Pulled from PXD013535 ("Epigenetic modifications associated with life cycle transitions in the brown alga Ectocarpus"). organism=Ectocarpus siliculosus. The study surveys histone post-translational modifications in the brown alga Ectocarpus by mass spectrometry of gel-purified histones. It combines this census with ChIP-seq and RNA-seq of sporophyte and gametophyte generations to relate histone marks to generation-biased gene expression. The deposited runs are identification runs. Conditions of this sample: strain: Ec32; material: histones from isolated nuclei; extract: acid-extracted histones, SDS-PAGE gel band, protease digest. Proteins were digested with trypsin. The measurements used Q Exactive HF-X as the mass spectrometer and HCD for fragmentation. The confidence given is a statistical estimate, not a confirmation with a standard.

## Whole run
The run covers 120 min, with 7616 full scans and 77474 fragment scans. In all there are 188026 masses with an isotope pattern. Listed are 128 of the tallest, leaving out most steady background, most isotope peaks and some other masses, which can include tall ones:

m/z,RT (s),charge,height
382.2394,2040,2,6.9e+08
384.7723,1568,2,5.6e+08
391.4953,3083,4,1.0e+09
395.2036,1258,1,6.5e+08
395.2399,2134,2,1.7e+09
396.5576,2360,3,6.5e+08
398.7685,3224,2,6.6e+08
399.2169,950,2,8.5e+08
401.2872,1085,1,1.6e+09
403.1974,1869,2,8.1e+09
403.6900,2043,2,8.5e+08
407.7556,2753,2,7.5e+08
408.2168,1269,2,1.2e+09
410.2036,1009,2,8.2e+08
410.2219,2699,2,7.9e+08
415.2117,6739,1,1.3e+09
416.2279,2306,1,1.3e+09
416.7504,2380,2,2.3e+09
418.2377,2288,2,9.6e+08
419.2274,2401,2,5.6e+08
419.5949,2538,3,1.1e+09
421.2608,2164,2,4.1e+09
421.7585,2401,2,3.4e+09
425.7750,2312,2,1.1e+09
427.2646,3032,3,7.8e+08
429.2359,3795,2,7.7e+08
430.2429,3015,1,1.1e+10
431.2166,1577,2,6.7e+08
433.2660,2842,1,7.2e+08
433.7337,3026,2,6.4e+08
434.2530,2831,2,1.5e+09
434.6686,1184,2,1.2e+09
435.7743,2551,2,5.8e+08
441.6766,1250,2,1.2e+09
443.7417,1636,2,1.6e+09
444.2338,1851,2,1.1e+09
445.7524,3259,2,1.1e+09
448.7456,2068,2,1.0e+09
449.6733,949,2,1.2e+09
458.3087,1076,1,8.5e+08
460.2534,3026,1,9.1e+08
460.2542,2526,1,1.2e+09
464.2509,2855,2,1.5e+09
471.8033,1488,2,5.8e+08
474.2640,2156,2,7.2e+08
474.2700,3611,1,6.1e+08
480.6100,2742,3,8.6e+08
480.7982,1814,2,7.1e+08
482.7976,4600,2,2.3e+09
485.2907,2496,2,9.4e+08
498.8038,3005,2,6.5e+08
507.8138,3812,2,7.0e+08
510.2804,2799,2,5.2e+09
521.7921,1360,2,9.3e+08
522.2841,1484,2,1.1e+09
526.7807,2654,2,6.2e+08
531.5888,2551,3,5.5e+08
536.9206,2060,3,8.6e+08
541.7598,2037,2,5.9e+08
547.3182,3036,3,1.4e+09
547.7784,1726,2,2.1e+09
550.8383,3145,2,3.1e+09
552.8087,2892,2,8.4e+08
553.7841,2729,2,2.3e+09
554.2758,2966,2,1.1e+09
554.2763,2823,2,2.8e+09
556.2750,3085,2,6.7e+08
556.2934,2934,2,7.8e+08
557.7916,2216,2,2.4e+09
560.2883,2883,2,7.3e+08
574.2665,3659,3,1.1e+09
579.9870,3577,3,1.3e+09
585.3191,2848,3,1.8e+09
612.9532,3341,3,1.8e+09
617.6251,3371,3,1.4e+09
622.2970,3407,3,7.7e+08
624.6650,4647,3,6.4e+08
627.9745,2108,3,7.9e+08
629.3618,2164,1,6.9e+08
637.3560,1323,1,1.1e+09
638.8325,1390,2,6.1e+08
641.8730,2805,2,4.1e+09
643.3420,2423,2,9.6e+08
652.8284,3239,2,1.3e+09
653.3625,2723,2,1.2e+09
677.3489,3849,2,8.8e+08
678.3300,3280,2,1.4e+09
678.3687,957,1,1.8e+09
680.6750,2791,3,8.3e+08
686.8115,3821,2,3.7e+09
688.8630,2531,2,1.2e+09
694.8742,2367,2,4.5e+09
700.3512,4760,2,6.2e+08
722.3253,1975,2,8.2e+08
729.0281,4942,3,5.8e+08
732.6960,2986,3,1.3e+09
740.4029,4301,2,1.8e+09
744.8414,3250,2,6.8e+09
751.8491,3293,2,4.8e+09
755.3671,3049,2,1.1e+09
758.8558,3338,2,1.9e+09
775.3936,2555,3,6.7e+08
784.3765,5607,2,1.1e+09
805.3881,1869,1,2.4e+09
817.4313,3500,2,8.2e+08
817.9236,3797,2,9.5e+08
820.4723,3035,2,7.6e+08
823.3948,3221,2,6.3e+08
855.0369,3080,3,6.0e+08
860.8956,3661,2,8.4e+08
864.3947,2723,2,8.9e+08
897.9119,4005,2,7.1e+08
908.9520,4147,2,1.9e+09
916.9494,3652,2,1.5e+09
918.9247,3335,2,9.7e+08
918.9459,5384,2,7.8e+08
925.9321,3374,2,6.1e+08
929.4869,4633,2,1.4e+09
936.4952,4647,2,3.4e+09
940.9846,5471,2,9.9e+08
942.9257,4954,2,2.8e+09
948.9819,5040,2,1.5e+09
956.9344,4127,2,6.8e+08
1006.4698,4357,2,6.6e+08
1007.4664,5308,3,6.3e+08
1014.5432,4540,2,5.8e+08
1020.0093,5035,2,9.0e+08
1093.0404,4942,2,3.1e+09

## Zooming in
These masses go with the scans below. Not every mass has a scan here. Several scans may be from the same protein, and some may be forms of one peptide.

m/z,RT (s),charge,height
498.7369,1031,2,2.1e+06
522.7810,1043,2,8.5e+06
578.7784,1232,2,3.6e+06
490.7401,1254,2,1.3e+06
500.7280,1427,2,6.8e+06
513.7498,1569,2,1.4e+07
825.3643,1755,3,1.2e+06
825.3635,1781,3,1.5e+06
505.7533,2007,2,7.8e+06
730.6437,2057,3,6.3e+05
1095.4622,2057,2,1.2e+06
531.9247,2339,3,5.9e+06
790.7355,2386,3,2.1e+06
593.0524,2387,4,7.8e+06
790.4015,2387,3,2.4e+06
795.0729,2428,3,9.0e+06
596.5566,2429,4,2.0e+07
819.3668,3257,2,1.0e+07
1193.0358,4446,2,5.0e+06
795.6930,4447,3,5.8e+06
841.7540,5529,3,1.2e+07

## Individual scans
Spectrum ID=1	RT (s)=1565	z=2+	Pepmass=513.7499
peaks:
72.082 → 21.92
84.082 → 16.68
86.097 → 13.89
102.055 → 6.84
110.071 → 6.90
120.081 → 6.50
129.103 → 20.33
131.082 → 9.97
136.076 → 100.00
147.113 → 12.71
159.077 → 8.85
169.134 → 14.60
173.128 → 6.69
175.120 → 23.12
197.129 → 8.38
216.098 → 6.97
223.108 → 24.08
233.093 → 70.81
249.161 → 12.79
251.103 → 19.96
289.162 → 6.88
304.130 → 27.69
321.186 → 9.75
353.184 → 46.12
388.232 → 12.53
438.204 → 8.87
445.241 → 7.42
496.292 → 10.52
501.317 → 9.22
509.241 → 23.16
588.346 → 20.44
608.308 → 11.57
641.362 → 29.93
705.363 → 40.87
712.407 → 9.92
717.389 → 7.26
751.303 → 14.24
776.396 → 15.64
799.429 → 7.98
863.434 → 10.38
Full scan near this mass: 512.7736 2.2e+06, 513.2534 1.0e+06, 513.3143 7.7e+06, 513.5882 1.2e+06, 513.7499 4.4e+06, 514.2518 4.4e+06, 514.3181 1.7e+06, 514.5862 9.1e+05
Ranked matches:
1) YSAPVASGM[+15.9949]K (confident)
From: ADP ribosyltransferase domain-containing protein (Esi_0125_0013, D7FIZ4)
Annotated peaks: 147.113 y1, 438.204 y4, 509.241 y5, 608.308 y6, 705.363 y7, 353.184 y7(2+), 776.396 y8, 863.434 y9, 251.103 b2, 129.103 y1-H2O, 445.241 y5-CH4SO, 641.362 y7-CH4SO, 321.186 y7-CH4SO(2+), 799.429 y9-CH4SO, 233.093 b2-H2O, 304.130 b3-H2O, 223.108 a2, 131.082 int. SA-CO, 159.077 int. SA, 169.134 int. PV-CO, 197.129 int. PV, 216.098 int. ASG, 72.082 imm. V, 84.082 imm. K-NH3, 136.076 imm. Y

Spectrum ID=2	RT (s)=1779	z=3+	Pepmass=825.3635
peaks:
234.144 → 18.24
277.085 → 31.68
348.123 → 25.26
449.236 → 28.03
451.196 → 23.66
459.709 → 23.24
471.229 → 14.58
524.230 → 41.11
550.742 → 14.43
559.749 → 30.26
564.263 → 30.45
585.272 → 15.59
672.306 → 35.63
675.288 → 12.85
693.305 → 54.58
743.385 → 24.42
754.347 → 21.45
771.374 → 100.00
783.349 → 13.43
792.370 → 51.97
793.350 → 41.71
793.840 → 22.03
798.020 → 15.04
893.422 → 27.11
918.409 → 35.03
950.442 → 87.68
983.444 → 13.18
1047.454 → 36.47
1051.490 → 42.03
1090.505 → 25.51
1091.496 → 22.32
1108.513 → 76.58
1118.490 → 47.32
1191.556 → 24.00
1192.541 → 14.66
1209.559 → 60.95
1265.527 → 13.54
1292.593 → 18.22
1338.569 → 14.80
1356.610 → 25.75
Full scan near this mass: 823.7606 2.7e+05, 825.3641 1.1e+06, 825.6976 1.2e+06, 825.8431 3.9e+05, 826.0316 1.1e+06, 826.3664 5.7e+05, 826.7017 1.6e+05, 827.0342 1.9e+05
Ranked matches:
1) QRADNSVM[+15.9949]EAM[+15.9949]TGTGTVEDNTSK (fairly confident)
From: ADP ribosyltransferase domain-containing protein (Esi_0125_0013, D7FIZ4)
Annotated peaks: 234.144 y2, 449.236 y4, 564.263 y5, 693.305 y6, 792.370 y7, 893.422 y8, 950.442 y9, 1051.490 y10, 1108.513 y11, 1209.559 y12, 471.229 b4, 585.272 b5, 672.306 b6, 771.374 b7, 918.409 b8, 459.709 b8(2+), 1047.454 b9, 524.230 b9(2+), 1118.490 b10, 559.749 b10(2+), 1265.527 b11, 675.288 y6-H2O, 1090.505 y11-H2O, 1191.556 y12-H2O, 1192.541 y12-NH3, 1292.593 y13-CH4SO, 754.347 b7-NH3, 451.196 b8-NH3(2+), 550.742 b10-H2O(2+), 743.385 a7, 277.085 int. M[+15.9949]E, 348.123 int. M[+15.9949]EA

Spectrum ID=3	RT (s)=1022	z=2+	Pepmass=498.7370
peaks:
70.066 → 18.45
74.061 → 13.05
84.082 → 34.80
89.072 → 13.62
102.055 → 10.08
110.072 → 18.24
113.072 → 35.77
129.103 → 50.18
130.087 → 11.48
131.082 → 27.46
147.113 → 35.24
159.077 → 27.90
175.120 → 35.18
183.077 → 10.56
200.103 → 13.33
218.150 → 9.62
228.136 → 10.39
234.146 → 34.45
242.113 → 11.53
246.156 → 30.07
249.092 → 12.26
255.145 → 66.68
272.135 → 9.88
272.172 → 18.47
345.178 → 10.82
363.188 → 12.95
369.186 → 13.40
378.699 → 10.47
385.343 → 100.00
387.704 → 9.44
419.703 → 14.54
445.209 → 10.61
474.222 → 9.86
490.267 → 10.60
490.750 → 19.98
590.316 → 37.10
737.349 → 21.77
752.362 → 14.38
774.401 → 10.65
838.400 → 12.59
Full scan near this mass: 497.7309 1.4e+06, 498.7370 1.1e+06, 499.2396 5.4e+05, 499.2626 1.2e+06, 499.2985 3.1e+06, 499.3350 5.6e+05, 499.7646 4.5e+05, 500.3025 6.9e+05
Ranked matches:
1) ASTM[+15.9949]VQESK (confident)
From: ADP ribosyltransferase domain-containing protein (Esi_0125_0013, D7FIZ4)
Annotated peaks: 147.113 y1, 234.146 y2, 363.188 y3, 590.316 y5, 737.349 y6, 838.400 y7, 419.703 y7(2+), 159.077 b2, 129.103 y1-H2O, 130.087 y1-NH3, 345.178 y3-H2O, 474.222 y4-NH3, 774.401 y7-CH4SO, 387.704 y7-CH4SO(2+), 242.113 b3-H2O, 131.082 a2, 74.061 imm. T, 84.082 imm. K-NH3, 102.055 imm. E

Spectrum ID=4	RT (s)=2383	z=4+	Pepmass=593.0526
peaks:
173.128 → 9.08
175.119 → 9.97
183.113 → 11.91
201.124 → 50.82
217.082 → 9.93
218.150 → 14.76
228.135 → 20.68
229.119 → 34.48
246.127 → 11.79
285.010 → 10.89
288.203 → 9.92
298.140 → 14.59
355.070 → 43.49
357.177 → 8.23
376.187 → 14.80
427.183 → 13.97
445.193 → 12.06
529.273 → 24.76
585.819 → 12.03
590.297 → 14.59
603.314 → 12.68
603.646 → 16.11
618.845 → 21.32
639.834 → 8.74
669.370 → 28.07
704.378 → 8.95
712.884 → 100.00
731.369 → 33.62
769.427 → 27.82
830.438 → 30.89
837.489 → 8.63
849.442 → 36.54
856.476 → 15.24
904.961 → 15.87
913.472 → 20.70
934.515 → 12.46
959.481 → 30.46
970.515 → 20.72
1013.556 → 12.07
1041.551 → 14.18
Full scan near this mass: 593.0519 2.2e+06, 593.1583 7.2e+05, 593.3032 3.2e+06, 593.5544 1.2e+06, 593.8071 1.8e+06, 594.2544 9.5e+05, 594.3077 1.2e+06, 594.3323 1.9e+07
Ranked matches:
1) VEDTVQC[+57.0215]ISTSGRPGHATLNVK (fairly confident)
From: ADP ribosyltransferase domain-containing protein (Esi_0125_0013, D7FIZ4)
Annotated peaks: 618.845 y12(2+), 669.370 y13(2+), 712.884 y14(2+), 769.427 y15(2+), 849.442 y16(2+), 913.472 y17(2+), 229.119 b2, 445.193 b4, 704.378 y14-NH3(2+), 904.961 y17-NH3(2+), 427.183 b4-H2O, 201.124 a2, 217.082 int. DT, 228.135 int. VQ

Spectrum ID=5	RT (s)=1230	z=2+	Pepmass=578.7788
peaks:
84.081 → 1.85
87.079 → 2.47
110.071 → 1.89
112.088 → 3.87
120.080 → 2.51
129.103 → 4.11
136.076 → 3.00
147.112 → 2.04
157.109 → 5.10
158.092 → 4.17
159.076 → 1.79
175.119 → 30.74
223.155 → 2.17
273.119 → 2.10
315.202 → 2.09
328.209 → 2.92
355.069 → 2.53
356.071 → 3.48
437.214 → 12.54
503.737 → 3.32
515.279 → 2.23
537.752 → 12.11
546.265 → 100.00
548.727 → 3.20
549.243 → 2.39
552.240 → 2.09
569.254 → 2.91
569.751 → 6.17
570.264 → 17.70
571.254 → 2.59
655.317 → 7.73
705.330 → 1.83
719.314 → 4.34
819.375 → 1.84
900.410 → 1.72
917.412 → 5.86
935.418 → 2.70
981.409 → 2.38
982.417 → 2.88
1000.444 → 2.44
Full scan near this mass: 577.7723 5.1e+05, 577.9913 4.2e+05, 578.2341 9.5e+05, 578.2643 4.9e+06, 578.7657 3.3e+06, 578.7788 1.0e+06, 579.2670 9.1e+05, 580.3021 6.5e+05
Ranked matches:
1) RQQYENYR (confident)
From: ADP ribosyltransferase domain-containing protein (Esi_0125_0013, D7FIZ4)
Annotated peaks: 175.119 y1, 1000.444 y7, 705.330 b5, 819.375 b6, 157.109 y1-H2O, 158.092 y1-NH3, 570.264 p-NH3(2+), 112.088 imm. R-NH3, 136.076 imm. Y

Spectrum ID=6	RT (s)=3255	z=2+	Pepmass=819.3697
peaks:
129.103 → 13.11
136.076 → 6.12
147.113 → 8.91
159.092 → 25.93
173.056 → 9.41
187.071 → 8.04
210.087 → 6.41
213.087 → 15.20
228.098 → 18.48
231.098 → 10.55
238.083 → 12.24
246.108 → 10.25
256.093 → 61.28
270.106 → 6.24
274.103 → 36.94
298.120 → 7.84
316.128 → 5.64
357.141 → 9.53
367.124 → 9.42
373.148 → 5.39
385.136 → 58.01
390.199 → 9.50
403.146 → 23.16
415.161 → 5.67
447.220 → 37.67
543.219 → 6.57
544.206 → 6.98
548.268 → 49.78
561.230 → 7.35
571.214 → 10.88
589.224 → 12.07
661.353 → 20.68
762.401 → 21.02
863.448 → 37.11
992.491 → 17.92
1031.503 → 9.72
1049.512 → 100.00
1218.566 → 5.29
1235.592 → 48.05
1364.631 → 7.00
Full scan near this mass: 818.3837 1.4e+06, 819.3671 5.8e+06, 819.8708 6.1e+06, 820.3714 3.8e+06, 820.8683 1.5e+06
Ranked matches:
1) DGTEWGETTLTGNEK (confident)
From: ADP ribosyltransferase domain-containing protein (Esi_0125_0013, D7FIZ4)
Annotated peaks: 147.113 y1, 390.199 y3, 447.220 y4, 548.268 y5, 661.353 y6, 762.401 y7, 863.448 y8, 992.491 y9, 1049.512 y10, 1235.592 y11, 1364.631 y12, 173.056 b2, 274.103 b3, 403.146 b4, 589.224 b5, 129.103 y1-H2O, 1031.503 y10-H2O, 1218.566 y11-NH3, 256.093 b3-H2O, 385.136 b4-H2O, 571.214 b5-H2O, 246.108 a3, 561.230 a5, 187.071 int. GE, 213.087 int. TE-H2O, 231.098 int. TE, 298.120 int. EW-H2O, 316.128 int. EW, 373.148 int. EWG, 159.092 imm. W

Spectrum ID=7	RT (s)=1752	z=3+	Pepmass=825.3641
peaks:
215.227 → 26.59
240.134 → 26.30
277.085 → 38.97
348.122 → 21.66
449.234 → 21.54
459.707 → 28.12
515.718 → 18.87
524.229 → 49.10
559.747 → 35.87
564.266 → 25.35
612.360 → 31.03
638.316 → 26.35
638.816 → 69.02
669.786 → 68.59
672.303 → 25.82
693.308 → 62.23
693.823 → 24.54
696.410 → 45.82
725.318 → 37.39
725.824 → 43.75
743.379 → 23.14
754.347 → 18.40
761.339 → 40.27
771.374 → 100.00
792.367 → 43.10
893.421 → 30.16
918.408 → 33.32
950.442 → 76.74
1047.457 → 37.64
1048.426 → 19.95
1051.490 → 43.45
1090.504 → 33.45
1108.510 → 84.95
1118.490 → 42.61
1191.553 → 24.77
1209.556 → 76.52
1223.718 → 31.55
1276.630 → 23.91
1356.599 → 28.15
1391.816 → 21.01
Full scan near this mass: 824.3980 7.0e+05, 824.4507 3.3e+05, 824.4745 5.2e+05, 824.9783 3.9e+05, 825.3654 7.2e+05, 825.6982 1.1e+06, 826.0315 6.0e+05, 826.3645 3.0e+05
Same precursor as scan 2 and at about the same time. Recurring here: that scan's y5, y6, y7, y8, y9, y10, y11 and y12.
Ranked matches:
1) QRADNSVM[+15.9949]EAM[+15.9949]TGTGTVEDNTSK (confident)
From: ADP ribosyltransferase domain-containing protein (Esi_0125_0013, D7FIZ4)
Annotated peaks: 449.234 y4, 564.266 y5, 693.308 y6, 792.367 y7, 893.421 y8, 950.442 y9, 1051.490 y10, 1108.510 y11, 1209.556 y12, 1356.599 y13, 672.303 b6, 771.374 b7, 918.408 b8, 459.707 b8(2+), 1047.457 b9, 524.229 b9(2+), 1118.490 b10, 559.747 b10(2+), 1090.504 y11-H2O, 1191.553 y12-H2O, 669.786 y13-H2O(2+), 754.347 b7-NH3, 515.718 b9-NH3(2+), 743.379 a7, 277.085 int. M[+15.9949]E, 348.122 int. M[+15.9949]EA

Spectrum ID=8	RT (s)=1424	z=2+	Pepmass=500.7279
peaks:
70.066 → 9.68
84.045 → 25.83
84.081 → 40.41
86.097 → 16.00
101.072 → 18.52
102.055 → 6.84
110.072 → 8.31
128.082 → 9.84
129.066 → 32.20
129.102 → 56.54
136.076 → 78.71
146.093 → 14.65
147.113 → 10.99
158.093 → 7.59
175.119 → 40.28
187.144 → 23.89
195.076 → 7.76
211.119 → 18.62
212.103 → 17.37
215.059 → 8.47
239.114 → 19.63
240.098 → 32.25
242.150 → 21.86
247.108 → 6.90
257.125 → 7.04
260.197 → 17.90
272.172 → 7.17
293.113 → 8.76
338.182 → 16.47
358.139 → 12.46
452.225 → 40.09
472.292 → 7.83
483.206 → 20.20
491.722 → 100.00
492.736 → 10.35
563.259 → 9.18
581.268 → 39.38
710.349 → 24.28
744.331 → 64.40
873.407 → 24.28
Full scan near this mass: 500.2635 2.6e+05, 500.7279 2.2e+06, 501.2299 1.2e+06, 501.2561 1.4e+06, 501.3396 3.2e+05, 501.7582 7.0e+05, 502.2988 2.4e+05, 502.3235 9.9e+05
Ranked matches:
1) QQYENYR (confident)
From: ADP ribosyltransferase domain-containing protein (Esi_0125_0013, D7FIZ4)
Annotated peaks: 175.119 y1, 338.182 y2, 452.225 y3, 581.268 y4, 744.331 y5, 257.125 b2, 158.093 y1-NH3, 563.259 y4-H2O, 239.114 b2-H2O, 240.098 b2-NH3, 101.072 a1, 491.722 p-H2O(2+), 293.113 int. YE, 84.045 imm. E-H2O, 102.055 imm. E, 136.076 imm. Y

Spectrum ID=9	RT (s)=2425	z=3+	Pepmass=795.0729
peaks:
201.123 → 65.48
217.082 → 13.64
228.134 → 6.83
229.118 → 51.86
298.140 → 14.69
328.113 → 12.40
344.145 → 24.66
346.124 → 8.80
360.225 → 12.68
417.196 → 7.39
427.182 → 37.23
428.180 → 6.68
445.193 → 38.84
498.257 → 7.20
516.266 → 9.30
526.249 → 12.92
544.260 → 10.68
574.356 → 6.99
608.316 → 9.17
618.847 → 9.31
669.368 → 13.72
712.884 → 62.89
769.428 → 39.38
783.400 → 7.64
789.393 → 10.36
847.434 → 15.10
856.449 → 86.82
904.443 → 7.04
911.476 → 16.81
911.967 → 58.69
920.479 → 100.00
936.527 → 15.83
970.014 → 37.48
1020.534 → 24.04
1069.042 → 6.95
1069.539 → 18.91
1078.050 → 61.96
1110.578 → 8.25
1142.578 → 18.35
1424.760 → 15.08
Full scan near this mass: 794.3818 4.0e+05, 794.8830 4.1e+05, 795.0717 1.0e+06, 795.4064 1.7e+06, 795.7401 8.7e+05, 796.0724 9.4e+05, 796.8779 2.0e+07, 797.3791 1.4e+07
Against scan 4, the neutral mass is about 14.02 Da heavier. The peaks in common include that scan's b2, b4, y12(2+), y13(2+), y14(2+) and y15(2+). Moved by the same mass, divided by the ion's charge: scan 4's y16(2+) to 856.449, y17(2+) to 920.479.
Ranked matches:
1) VEDTVQC[+71.0371]ISTSGRPGHATLNVK (fairly confident)
From: ADP ribosyltransferase domain-containing protein (Esi_0125_0013, D7FIZ4)
Annotated peaks: 360.225 y3, 574.356 y5, 936.527 y9, 618.847 y12(2+), 669.368 y13(2+), 1424.760 y14, 712.884 y14(2+), 769.428 y15(2+), 856.449 y16(2+), 920.479 y17(2+), 970.014 y18(2+), 1020.534 y19(2+), 1078.050 y20(2+), 1142.578 y21(2+), 229.118 b2, 344.145 b3, 445.193 b4, 544.260 b5, 911.476 y17-H2O(2+), 911.967 y17-NH3(2+), 1069.042 y20-H2O(2+), 427.182 b4-H2O, 526.249 b5-H2O, 201.123 a2, 417.196 a4, 516.266 a5, 789.393 p-NH3(3+), 217.082 int. DT, 228.134 int. VQ, 328.113 int. EDT-H2O, 346.124 int. EDT

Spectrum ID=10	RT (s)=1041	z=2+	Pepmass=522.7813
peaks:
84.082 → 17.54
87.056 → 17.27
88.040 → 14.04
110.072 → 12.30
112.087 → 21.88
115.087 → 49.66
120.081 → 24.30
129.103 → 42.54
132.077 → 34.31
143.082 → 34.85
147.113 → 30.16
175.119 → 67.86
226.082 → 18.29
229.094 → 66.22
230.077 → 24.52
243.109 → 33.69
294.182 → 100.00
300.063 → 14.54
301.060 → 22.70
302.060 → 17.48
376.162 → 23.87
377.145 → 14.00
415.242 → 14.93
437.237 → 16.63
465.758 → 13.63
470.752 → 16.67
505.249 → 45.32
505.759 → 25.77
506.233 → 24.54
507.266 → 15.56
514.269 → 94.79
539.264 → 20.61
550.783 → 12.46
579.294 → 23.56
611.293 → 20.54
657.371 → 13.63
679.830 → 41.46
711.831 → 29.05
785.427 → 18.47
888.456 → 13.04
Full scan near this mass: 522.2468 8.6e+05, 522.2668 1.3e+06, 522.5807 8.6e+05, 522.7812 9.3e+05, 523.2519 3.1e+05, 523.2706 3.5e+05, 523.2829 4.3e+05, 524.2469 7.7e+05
Ranked matches:
1) NQQEITRR (fairly confident)
From: ADP ribosyltransferase domain-containing protein (Esi_0125_0013, D7FIZ4)
Annotated peaks: 175.119 y1, 465.758 y7(2+), 243.109 b2, 415.242 y3-NH3, 657.371 y5-NH3, 785.427 y6-NH3, 226.082 b2-NH3, 87.056 a1, 514.269 p-NH3(2+), 112.087 imm. R-NH3

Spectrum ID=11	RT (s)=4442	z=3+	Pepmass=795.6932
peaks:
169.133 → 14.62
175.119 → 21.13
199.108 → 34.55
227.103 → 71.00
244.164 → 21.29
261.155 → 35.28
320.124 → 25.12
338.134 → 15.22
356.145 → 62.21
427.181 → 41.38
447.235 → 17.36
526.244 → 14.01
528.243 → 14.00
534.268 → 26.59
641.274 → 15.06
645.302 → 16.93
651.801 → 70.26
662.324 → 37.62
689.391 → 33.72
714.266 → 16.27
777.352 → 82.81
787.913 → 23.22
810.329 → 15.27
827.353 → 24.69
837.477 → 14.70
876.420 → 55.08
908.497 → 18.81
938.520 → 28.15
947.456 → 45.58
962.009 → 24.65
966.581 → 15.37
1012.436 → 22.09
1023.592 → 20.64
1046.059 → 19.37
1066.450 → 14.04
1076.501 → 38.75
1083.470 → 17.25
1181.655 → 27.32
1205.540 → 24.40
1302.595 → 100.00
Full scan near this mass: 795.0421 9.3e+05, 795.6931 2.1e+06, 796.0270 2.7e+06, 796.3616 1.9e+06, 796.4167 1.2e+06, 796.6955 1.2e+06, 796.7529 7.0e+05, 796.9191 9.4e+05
Ranked matches:
1) SSYFDNINAAPEEAVDQSWNK (confident)
From: ADP ribosyltransferase domain-containing protein (Esi_0125_0013, D7FIZ4)
Annotated peaks: 261.155 y2, 447.235 y3, 534.268 y4, 662.324 y5, 777.352 y6, 876.420 y7, 947.456 y8, 1076.501 y9, 1205.540 y10, 1302.595 y11, 651.801 y11(2+), 338.134 b3, 714.266 b6, 827.353 b7, 1012.436 b9, 1083.470 b10, 645.302 y5-NH3, 320.124 b3-H2O, 810.329 b7-NH3, 1066.450 b10-NH3, 199.108 int. PE-CO, 227.103 int. PE, 356.145 int. PEE, 427.181 int. APEE, 641.274 int. PEEAVD

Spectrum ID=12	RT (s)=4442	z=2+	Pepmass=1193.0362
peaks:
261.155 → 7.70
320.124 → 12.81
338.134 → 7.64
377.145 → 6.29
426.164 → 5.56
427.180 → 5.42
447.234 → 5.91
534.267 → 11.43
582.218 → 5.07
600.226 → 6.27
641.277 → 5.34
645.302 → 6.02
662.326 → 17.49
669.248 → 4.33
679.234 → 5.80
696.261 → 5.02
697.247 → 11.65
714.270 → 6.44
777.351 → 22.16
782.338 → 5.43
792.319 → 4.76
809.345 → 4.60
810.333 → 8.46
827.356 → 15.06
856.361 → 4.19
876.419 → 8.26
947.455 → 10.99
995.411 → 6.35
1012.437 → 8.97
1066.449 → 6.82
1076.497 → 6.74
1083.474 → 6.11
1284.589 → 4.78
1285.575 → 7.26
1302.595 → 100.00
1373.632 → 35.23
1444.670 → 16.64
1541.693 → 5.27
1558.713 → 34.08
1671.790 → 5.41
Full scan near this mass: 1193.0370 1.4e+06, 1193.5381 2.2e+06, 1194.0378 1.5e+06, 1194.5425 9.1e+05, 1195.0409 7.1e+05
The same neutral mass as scan 11, in a different charge state and at about the same time. Shared peaks include scan 11's y3, y4, y5, y6, y7, y8, y9 and y11.
Ranked matches:
1) SSYFDNINAAPEEAVDQSWNK (confident)
From: ADP ribosyltransferase domain-containing protein (Esi_0125_0013, D7FIZ4)
Annotated peaks: 261.155 y2, 447.234 y3, 534.267 y4, 662.326 y5, 777.351 y6, 876.419 y7, 947.455 y8, 1076.497 y9, 1302.595 y11, 1373.632 y12, 1444.670 y13, 1558.713 y14, 1671.790 y15, 338.134 b3, 600.226 b5, 714.270 b6, 827.356 b7, 1012.437 b9, 1083.474 b10, 645.302 y5-NH3, 1284.589 y11-H2O, 1285.575 y11-NH3, 1541.693 y14-NH3, 320.124 b3-H2O, 582.218 b5-H2O, 696.261 b6-H2O, 697.247 b6-NH3, 809.345 b7-H2O, 810.333 b7-NH3, 995.411 b9-NH3, 1066.449 b10-NH3, 377.145 int. FDN, 426.164 int. YFD, 427.180 int. APEE, 641.277 int. PEEAVD

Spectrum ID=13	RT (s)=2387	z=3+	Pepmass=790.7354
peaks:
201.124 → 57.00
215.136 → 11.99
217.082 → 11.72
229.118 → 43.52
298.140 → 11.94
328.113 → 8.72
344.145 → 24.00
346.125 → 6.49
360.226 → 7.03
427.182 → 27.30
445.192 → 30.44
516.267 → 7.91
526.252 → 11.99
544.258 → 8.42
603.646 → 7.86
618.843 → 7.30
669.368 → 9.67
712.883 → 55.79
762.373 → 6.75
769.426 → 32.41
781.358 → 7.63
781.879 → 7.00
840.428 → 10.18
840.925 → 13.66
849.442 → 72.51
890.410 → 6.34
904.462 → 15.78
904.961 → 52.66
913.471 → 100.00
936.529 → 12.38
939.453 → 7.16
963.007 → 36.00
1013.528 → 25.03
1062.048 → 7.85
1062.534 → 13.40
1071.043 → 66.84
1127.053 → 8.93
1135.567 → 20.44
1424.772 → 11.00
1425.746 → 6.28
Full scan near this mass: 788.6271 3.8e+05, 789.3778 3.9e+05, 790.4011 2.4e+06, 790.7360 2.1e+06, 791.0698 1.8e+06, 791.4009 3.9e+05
Ranked matches:
1) VEDTVQC[+57.0215]ISTSGRPGHATLNVK with an M+1 precursor (confident)
From: ADP ribosyltransferase domain-containing protein (Esi_0125_0013, D7FIZ4)
Annotated peaks: 360.226 y3, 936.529 y9, 618.843 y12(2+), 669.368 y13(2+), 1424.772 y14, 712.883 y14(2+), 769.426 y15(2+), 849.442 y16(2+), 913.471 y17(2+), 963.007 y18(2+), 1013.528 y19(2+), 1071.043 y20(2+), 1135.567 y21(2+), 229.118 b2, 344.145 b3, 445.192 b4, 544.258 b5, 840.925 y16-NH3(2+), 904.462 y17-H2O(2+), 904.961 y17-NH3(2+), 1062.534 y20-NH3(2+), 1127.053 y21-NH3(2+), 427.182 b4-H2O, 526.252 b5-H2O, 201.124 a2, 516.267 a5, 217.082 int. DT, 328.113 int. EDT-H2O, 346.125 int. EDT

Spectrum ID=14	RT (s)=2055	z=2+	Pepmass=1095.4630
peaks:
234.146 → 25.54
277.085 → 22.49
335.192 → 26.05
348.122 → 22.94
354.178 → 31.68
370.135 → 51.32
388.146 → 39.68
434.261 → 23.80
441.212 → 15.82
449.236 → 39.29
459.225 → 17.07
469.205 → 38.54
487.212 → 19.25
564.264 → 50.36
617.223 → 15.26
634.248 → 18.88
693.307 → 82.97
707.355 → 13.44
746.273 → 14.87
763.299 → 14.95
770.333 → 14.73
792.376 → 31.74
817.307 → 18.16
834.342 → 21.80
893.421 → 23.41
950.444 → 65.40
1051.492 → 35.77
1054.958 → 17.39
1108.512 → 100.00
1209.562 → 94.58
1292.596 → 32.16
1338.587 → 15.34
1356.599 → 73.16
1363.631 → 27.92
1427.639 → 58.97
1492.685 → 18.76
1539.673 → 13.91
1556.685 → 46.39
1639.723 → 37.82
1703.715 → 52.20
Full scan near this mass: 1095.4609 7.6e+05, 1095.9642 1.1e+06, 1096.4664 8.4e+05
Against scan 2, the neutral mass is about 284.16 Da lighter. Shared peaks include that scan's y5, y6, y7, y8, y9, y10, y11 and y12. Moved by the same mass: scan 2's b6 to 388.146 (b4 here), b7 to 487.212 (b5 here), b8 to 634.248 (b6 here), b9 to 763.299 (b7 here).
Ranked matches:
1) ADNSVM[+15.9949]EAM[+15.9949]TGTGTVEDNTSK (confident)
From: ADP ribosyltransferase domain-containing protein (Esi_0125_0013, D7FIZ4)
Annotated peaks: 234.146 y2, 335.192 y3, 449.236 y4, 564.264 y5, 693.307 y6, 792.376 y7, 893.421 y8, 950.444 y9, 1051.492 y10, 1108.512 y11, 1209.562 y12, 1356.599 y13, 1427.639 y14, 1556.685 y15, 1703.715 y16, 388.146 b4, 487.212 b5, 634.248 b6, 763.299 b7, 1292.596 y13-CH4SO, 1338.587 y13-H2O, 1363.631 y14-CH4SO, 1492.685 y15-CH4SO, 770.333 y15-NH3(2+), 1639.723 y16-CH4SO, 370.135 b4-H2O, 469.205 b5-H2O, 617.223 b6-NH3, 746.273 b7-NH3, 817.307 b8-NH3, 459.225 a5, 277.085 int. M[+15.9949]E, 348.122 int. M[+15.9949]EA

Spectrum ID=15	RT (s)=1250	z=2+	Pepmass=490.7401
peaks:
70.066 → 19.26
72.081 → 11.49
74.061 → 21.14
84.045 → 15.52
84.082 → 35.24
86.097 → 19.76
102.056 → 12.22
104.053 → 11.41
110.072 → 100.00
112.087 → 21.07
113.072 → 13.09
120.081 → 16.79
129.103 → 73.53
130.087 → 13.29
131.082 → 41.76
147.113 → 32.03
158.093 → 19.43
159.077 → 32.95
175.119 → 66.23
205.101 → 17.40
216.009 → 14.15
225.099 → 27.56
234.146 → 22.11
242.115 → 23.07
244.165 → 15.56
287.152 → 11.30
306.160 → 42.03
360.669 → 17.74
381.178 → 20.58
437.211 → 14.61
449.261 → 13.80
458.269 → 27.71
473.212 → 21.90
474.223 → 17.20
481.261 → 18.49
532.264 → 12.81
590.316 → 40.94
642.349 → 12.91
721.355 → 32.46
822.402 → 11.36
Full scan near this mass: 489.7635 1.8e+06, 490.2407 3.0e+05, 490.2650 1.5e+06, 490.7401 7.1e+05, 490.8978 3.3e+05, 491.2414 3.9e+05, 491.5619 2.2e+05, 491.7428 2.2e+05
Relative to scan 3, the neutral mass is about 15.99 Da lighter. Shared peaks include scan 3's b2, y1, y2 and y5. Shifted by that mass: that scan's y6 to 721.355, y7 to 822.402.
Ranked matches:
1) ASTMVQESK (confident)
From: ADP ribosyltransferase domain-containing protein (Esi_0125_0013, D7FIZ4)
Annotated peaks: 147.113 y1, 234.146 y2, 590.316 y5, 721.355 y6, 822.402 y7, 159.077 b2, 129.103 y1-H2O, 130.087 y1-NH3, 474.223 y4-NH3, 287.152 y5-NH3(2+), 242.115 b3-H2O, 131.082 a2, 72.081 imm. V, 74.061 imm. T, 84.045 imm. E-H2O, 84.082 imm. K-NH3, 102.056 imm. E, 104.053 imm. M

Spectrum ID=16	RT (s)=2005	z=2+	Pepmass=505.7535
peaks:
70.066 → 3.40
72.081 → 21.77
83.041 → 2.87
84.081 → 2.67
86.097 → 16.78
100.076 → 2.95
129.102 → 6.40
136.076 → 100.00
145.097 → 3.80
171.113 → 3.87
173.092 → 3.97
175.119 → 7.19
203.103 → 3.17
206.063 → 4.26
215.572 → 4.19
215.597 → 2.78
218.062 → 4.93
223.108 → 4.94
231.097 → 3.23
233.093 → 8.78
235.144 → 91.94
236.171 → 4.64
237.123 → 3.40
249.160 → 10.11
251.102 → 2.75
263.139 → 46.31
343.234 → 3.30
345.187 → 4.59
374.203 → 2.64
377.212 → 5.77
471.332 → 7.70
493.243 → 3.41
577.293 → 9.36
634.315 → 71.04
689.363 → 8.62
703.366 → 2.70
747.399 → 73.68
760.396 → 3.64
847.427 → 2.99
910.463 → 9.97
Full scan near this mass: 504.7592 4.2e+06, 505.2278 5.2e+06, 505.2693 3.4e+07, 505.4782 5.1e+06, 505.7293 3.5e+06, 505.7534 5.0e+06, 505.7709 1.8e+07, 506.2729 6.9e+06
Against scan 1, the neutral mass is about 15.99 Da lighter. Recurring here: scan 1's b2. Moved by the same mass, divided by the ion's charge: scan 1's y5 to 493.243, y7 to 689.363, y7(2+) to 345.187, y8 to 760.396, y9 to 847.427.
Ranked matches:
1) YSAPVASGMK (fairly confident)
From: ADP ribosyltransferase domain-containing protein (Esi_0125_0013, D7FIZ4)
Annotated peaks: 493.243 y5, 689.363 y7, 345.187 y7(2+), 760.396 y8, 847.427 y9, 251.102 b2, 129.102 y1-H2O, 233.093 b2-H2O, 223.108 a2, 70.066 imm. P, 72.081 imm. V, 84.081 imm. K-NH3, 136.076 imm. Y
Likely interfering peptide: VYLGAETTR (2+), giving 175.119 y1, 263.139 b2, 377.212 y3, 577.293 y5, 634.315 y6, 747.399 y7, 910.463 y8

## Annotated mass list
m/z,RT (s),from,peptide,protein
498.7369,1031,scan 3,ASTM[+15.9949]VQESK,ADP ribosyltransferase domain-containing protein (D7FIZ4)
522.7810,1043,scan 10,NQQEITRR,ADP ribosyltransferase domain-containing protein (D7FIZ4)
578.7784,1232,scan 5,RQQYENYR,ADP ribosyltransferase domain-containing protein (D7FIZ4)
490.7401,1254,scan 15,ASTMVQESK,ADP ribosyltransferase domain-containing protein (D7FIZ4)
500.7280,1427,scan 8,QQYENYR,ADP ribosyltransferase domain-containing protein (D7FIZ4)
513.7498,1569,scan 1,YSAPVASGM[+15.9949]K,ADP ribosyltransferase domain-containing protein (D7FIZ4)
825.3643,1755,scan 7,QRADNSVM[+15.9949]EAM[+15.9949]TGTGTVEDNTSK,ADP ribosyltransferase domain-containing protein (D7FIZ4)
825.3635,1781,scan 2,QRADNSVM[+15.9949]EAM[+15.9949]TGTGTVEDNTSK,ADP ribosyltransferase domain-containing protein (D7FIZ4)
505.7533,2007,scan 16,YSAPVASGMK,ADP ribosyltransferase domain-containing protein (D7FIZ4)
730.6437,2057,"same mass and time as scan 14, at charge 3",ADNSVM[+15.9949]EAM[+15.9949]TGTGTVEDNTSK,ADP ribosyltransferase domain-containing protein (D7FIZ4)
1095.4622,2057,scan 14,ADNSVM[+15.9949]EAM[+15.9949]TGTGTVEDNTSK,ADP ribosyltransferase domain-containing protein (D7FIZ4)
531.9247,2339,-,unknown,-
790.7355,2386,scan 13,VEDTVQC[+57.0215]ISTSGRPGHATLNVK with an M+1 precursor,ADP ribosyltransferase domain-containing protein (D7FIZ4)
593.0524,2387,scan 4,VEDTVQC[+57.0215]ISTSGRPGHATLNVK,ADP ribosyltransferase domain-containing protein (D7FIZ4)
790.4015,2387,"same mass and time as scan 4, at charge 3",VEDTVQC[+57.0215]ISTSGRPGHATLNVK,ADP ribosyltransferase domain-containing protein (D7FIZ4)
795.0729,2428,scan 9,VEDTVQC[+71.0371]ISTSGRPGHATLNVK,ADP ribosyltransferase domain-containing protein (D7FIZ4)
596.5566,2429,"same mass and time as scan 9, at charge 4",VEDTVQC[+71.0371]ISTSGRPGHATLNVK,ADP ribosyltransferase domain-containing protein (D7FIZ4)
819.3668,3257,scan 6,DGTEWGETTLTGNEK,ADP ribosyltransferase domain-containing protein (D7FIZ4)
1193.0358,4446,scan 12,SSYFDNINAAPEEAVDQSWNK,ADP ribosyltransferase domain-containing protein (D7FIZ4)
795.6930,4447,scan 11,SSYFDNINAAPEEAVDQSWNK,ADP ribosyltransferase domain-containing protein (D7FIZ4)
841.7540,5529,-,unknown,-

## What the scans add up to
- Scans 1, 2, 3, 4, 5, 6, 7, 8, 9, 10, 11, 12, 13, 14, 15 and 16: 10 peptides of ADP ribosyltransferase domain-containing protein (Esi_0125_0013, D7FIZ4). These scans cover residues 147-155, 193-231 and 238-305 of its 379 residues.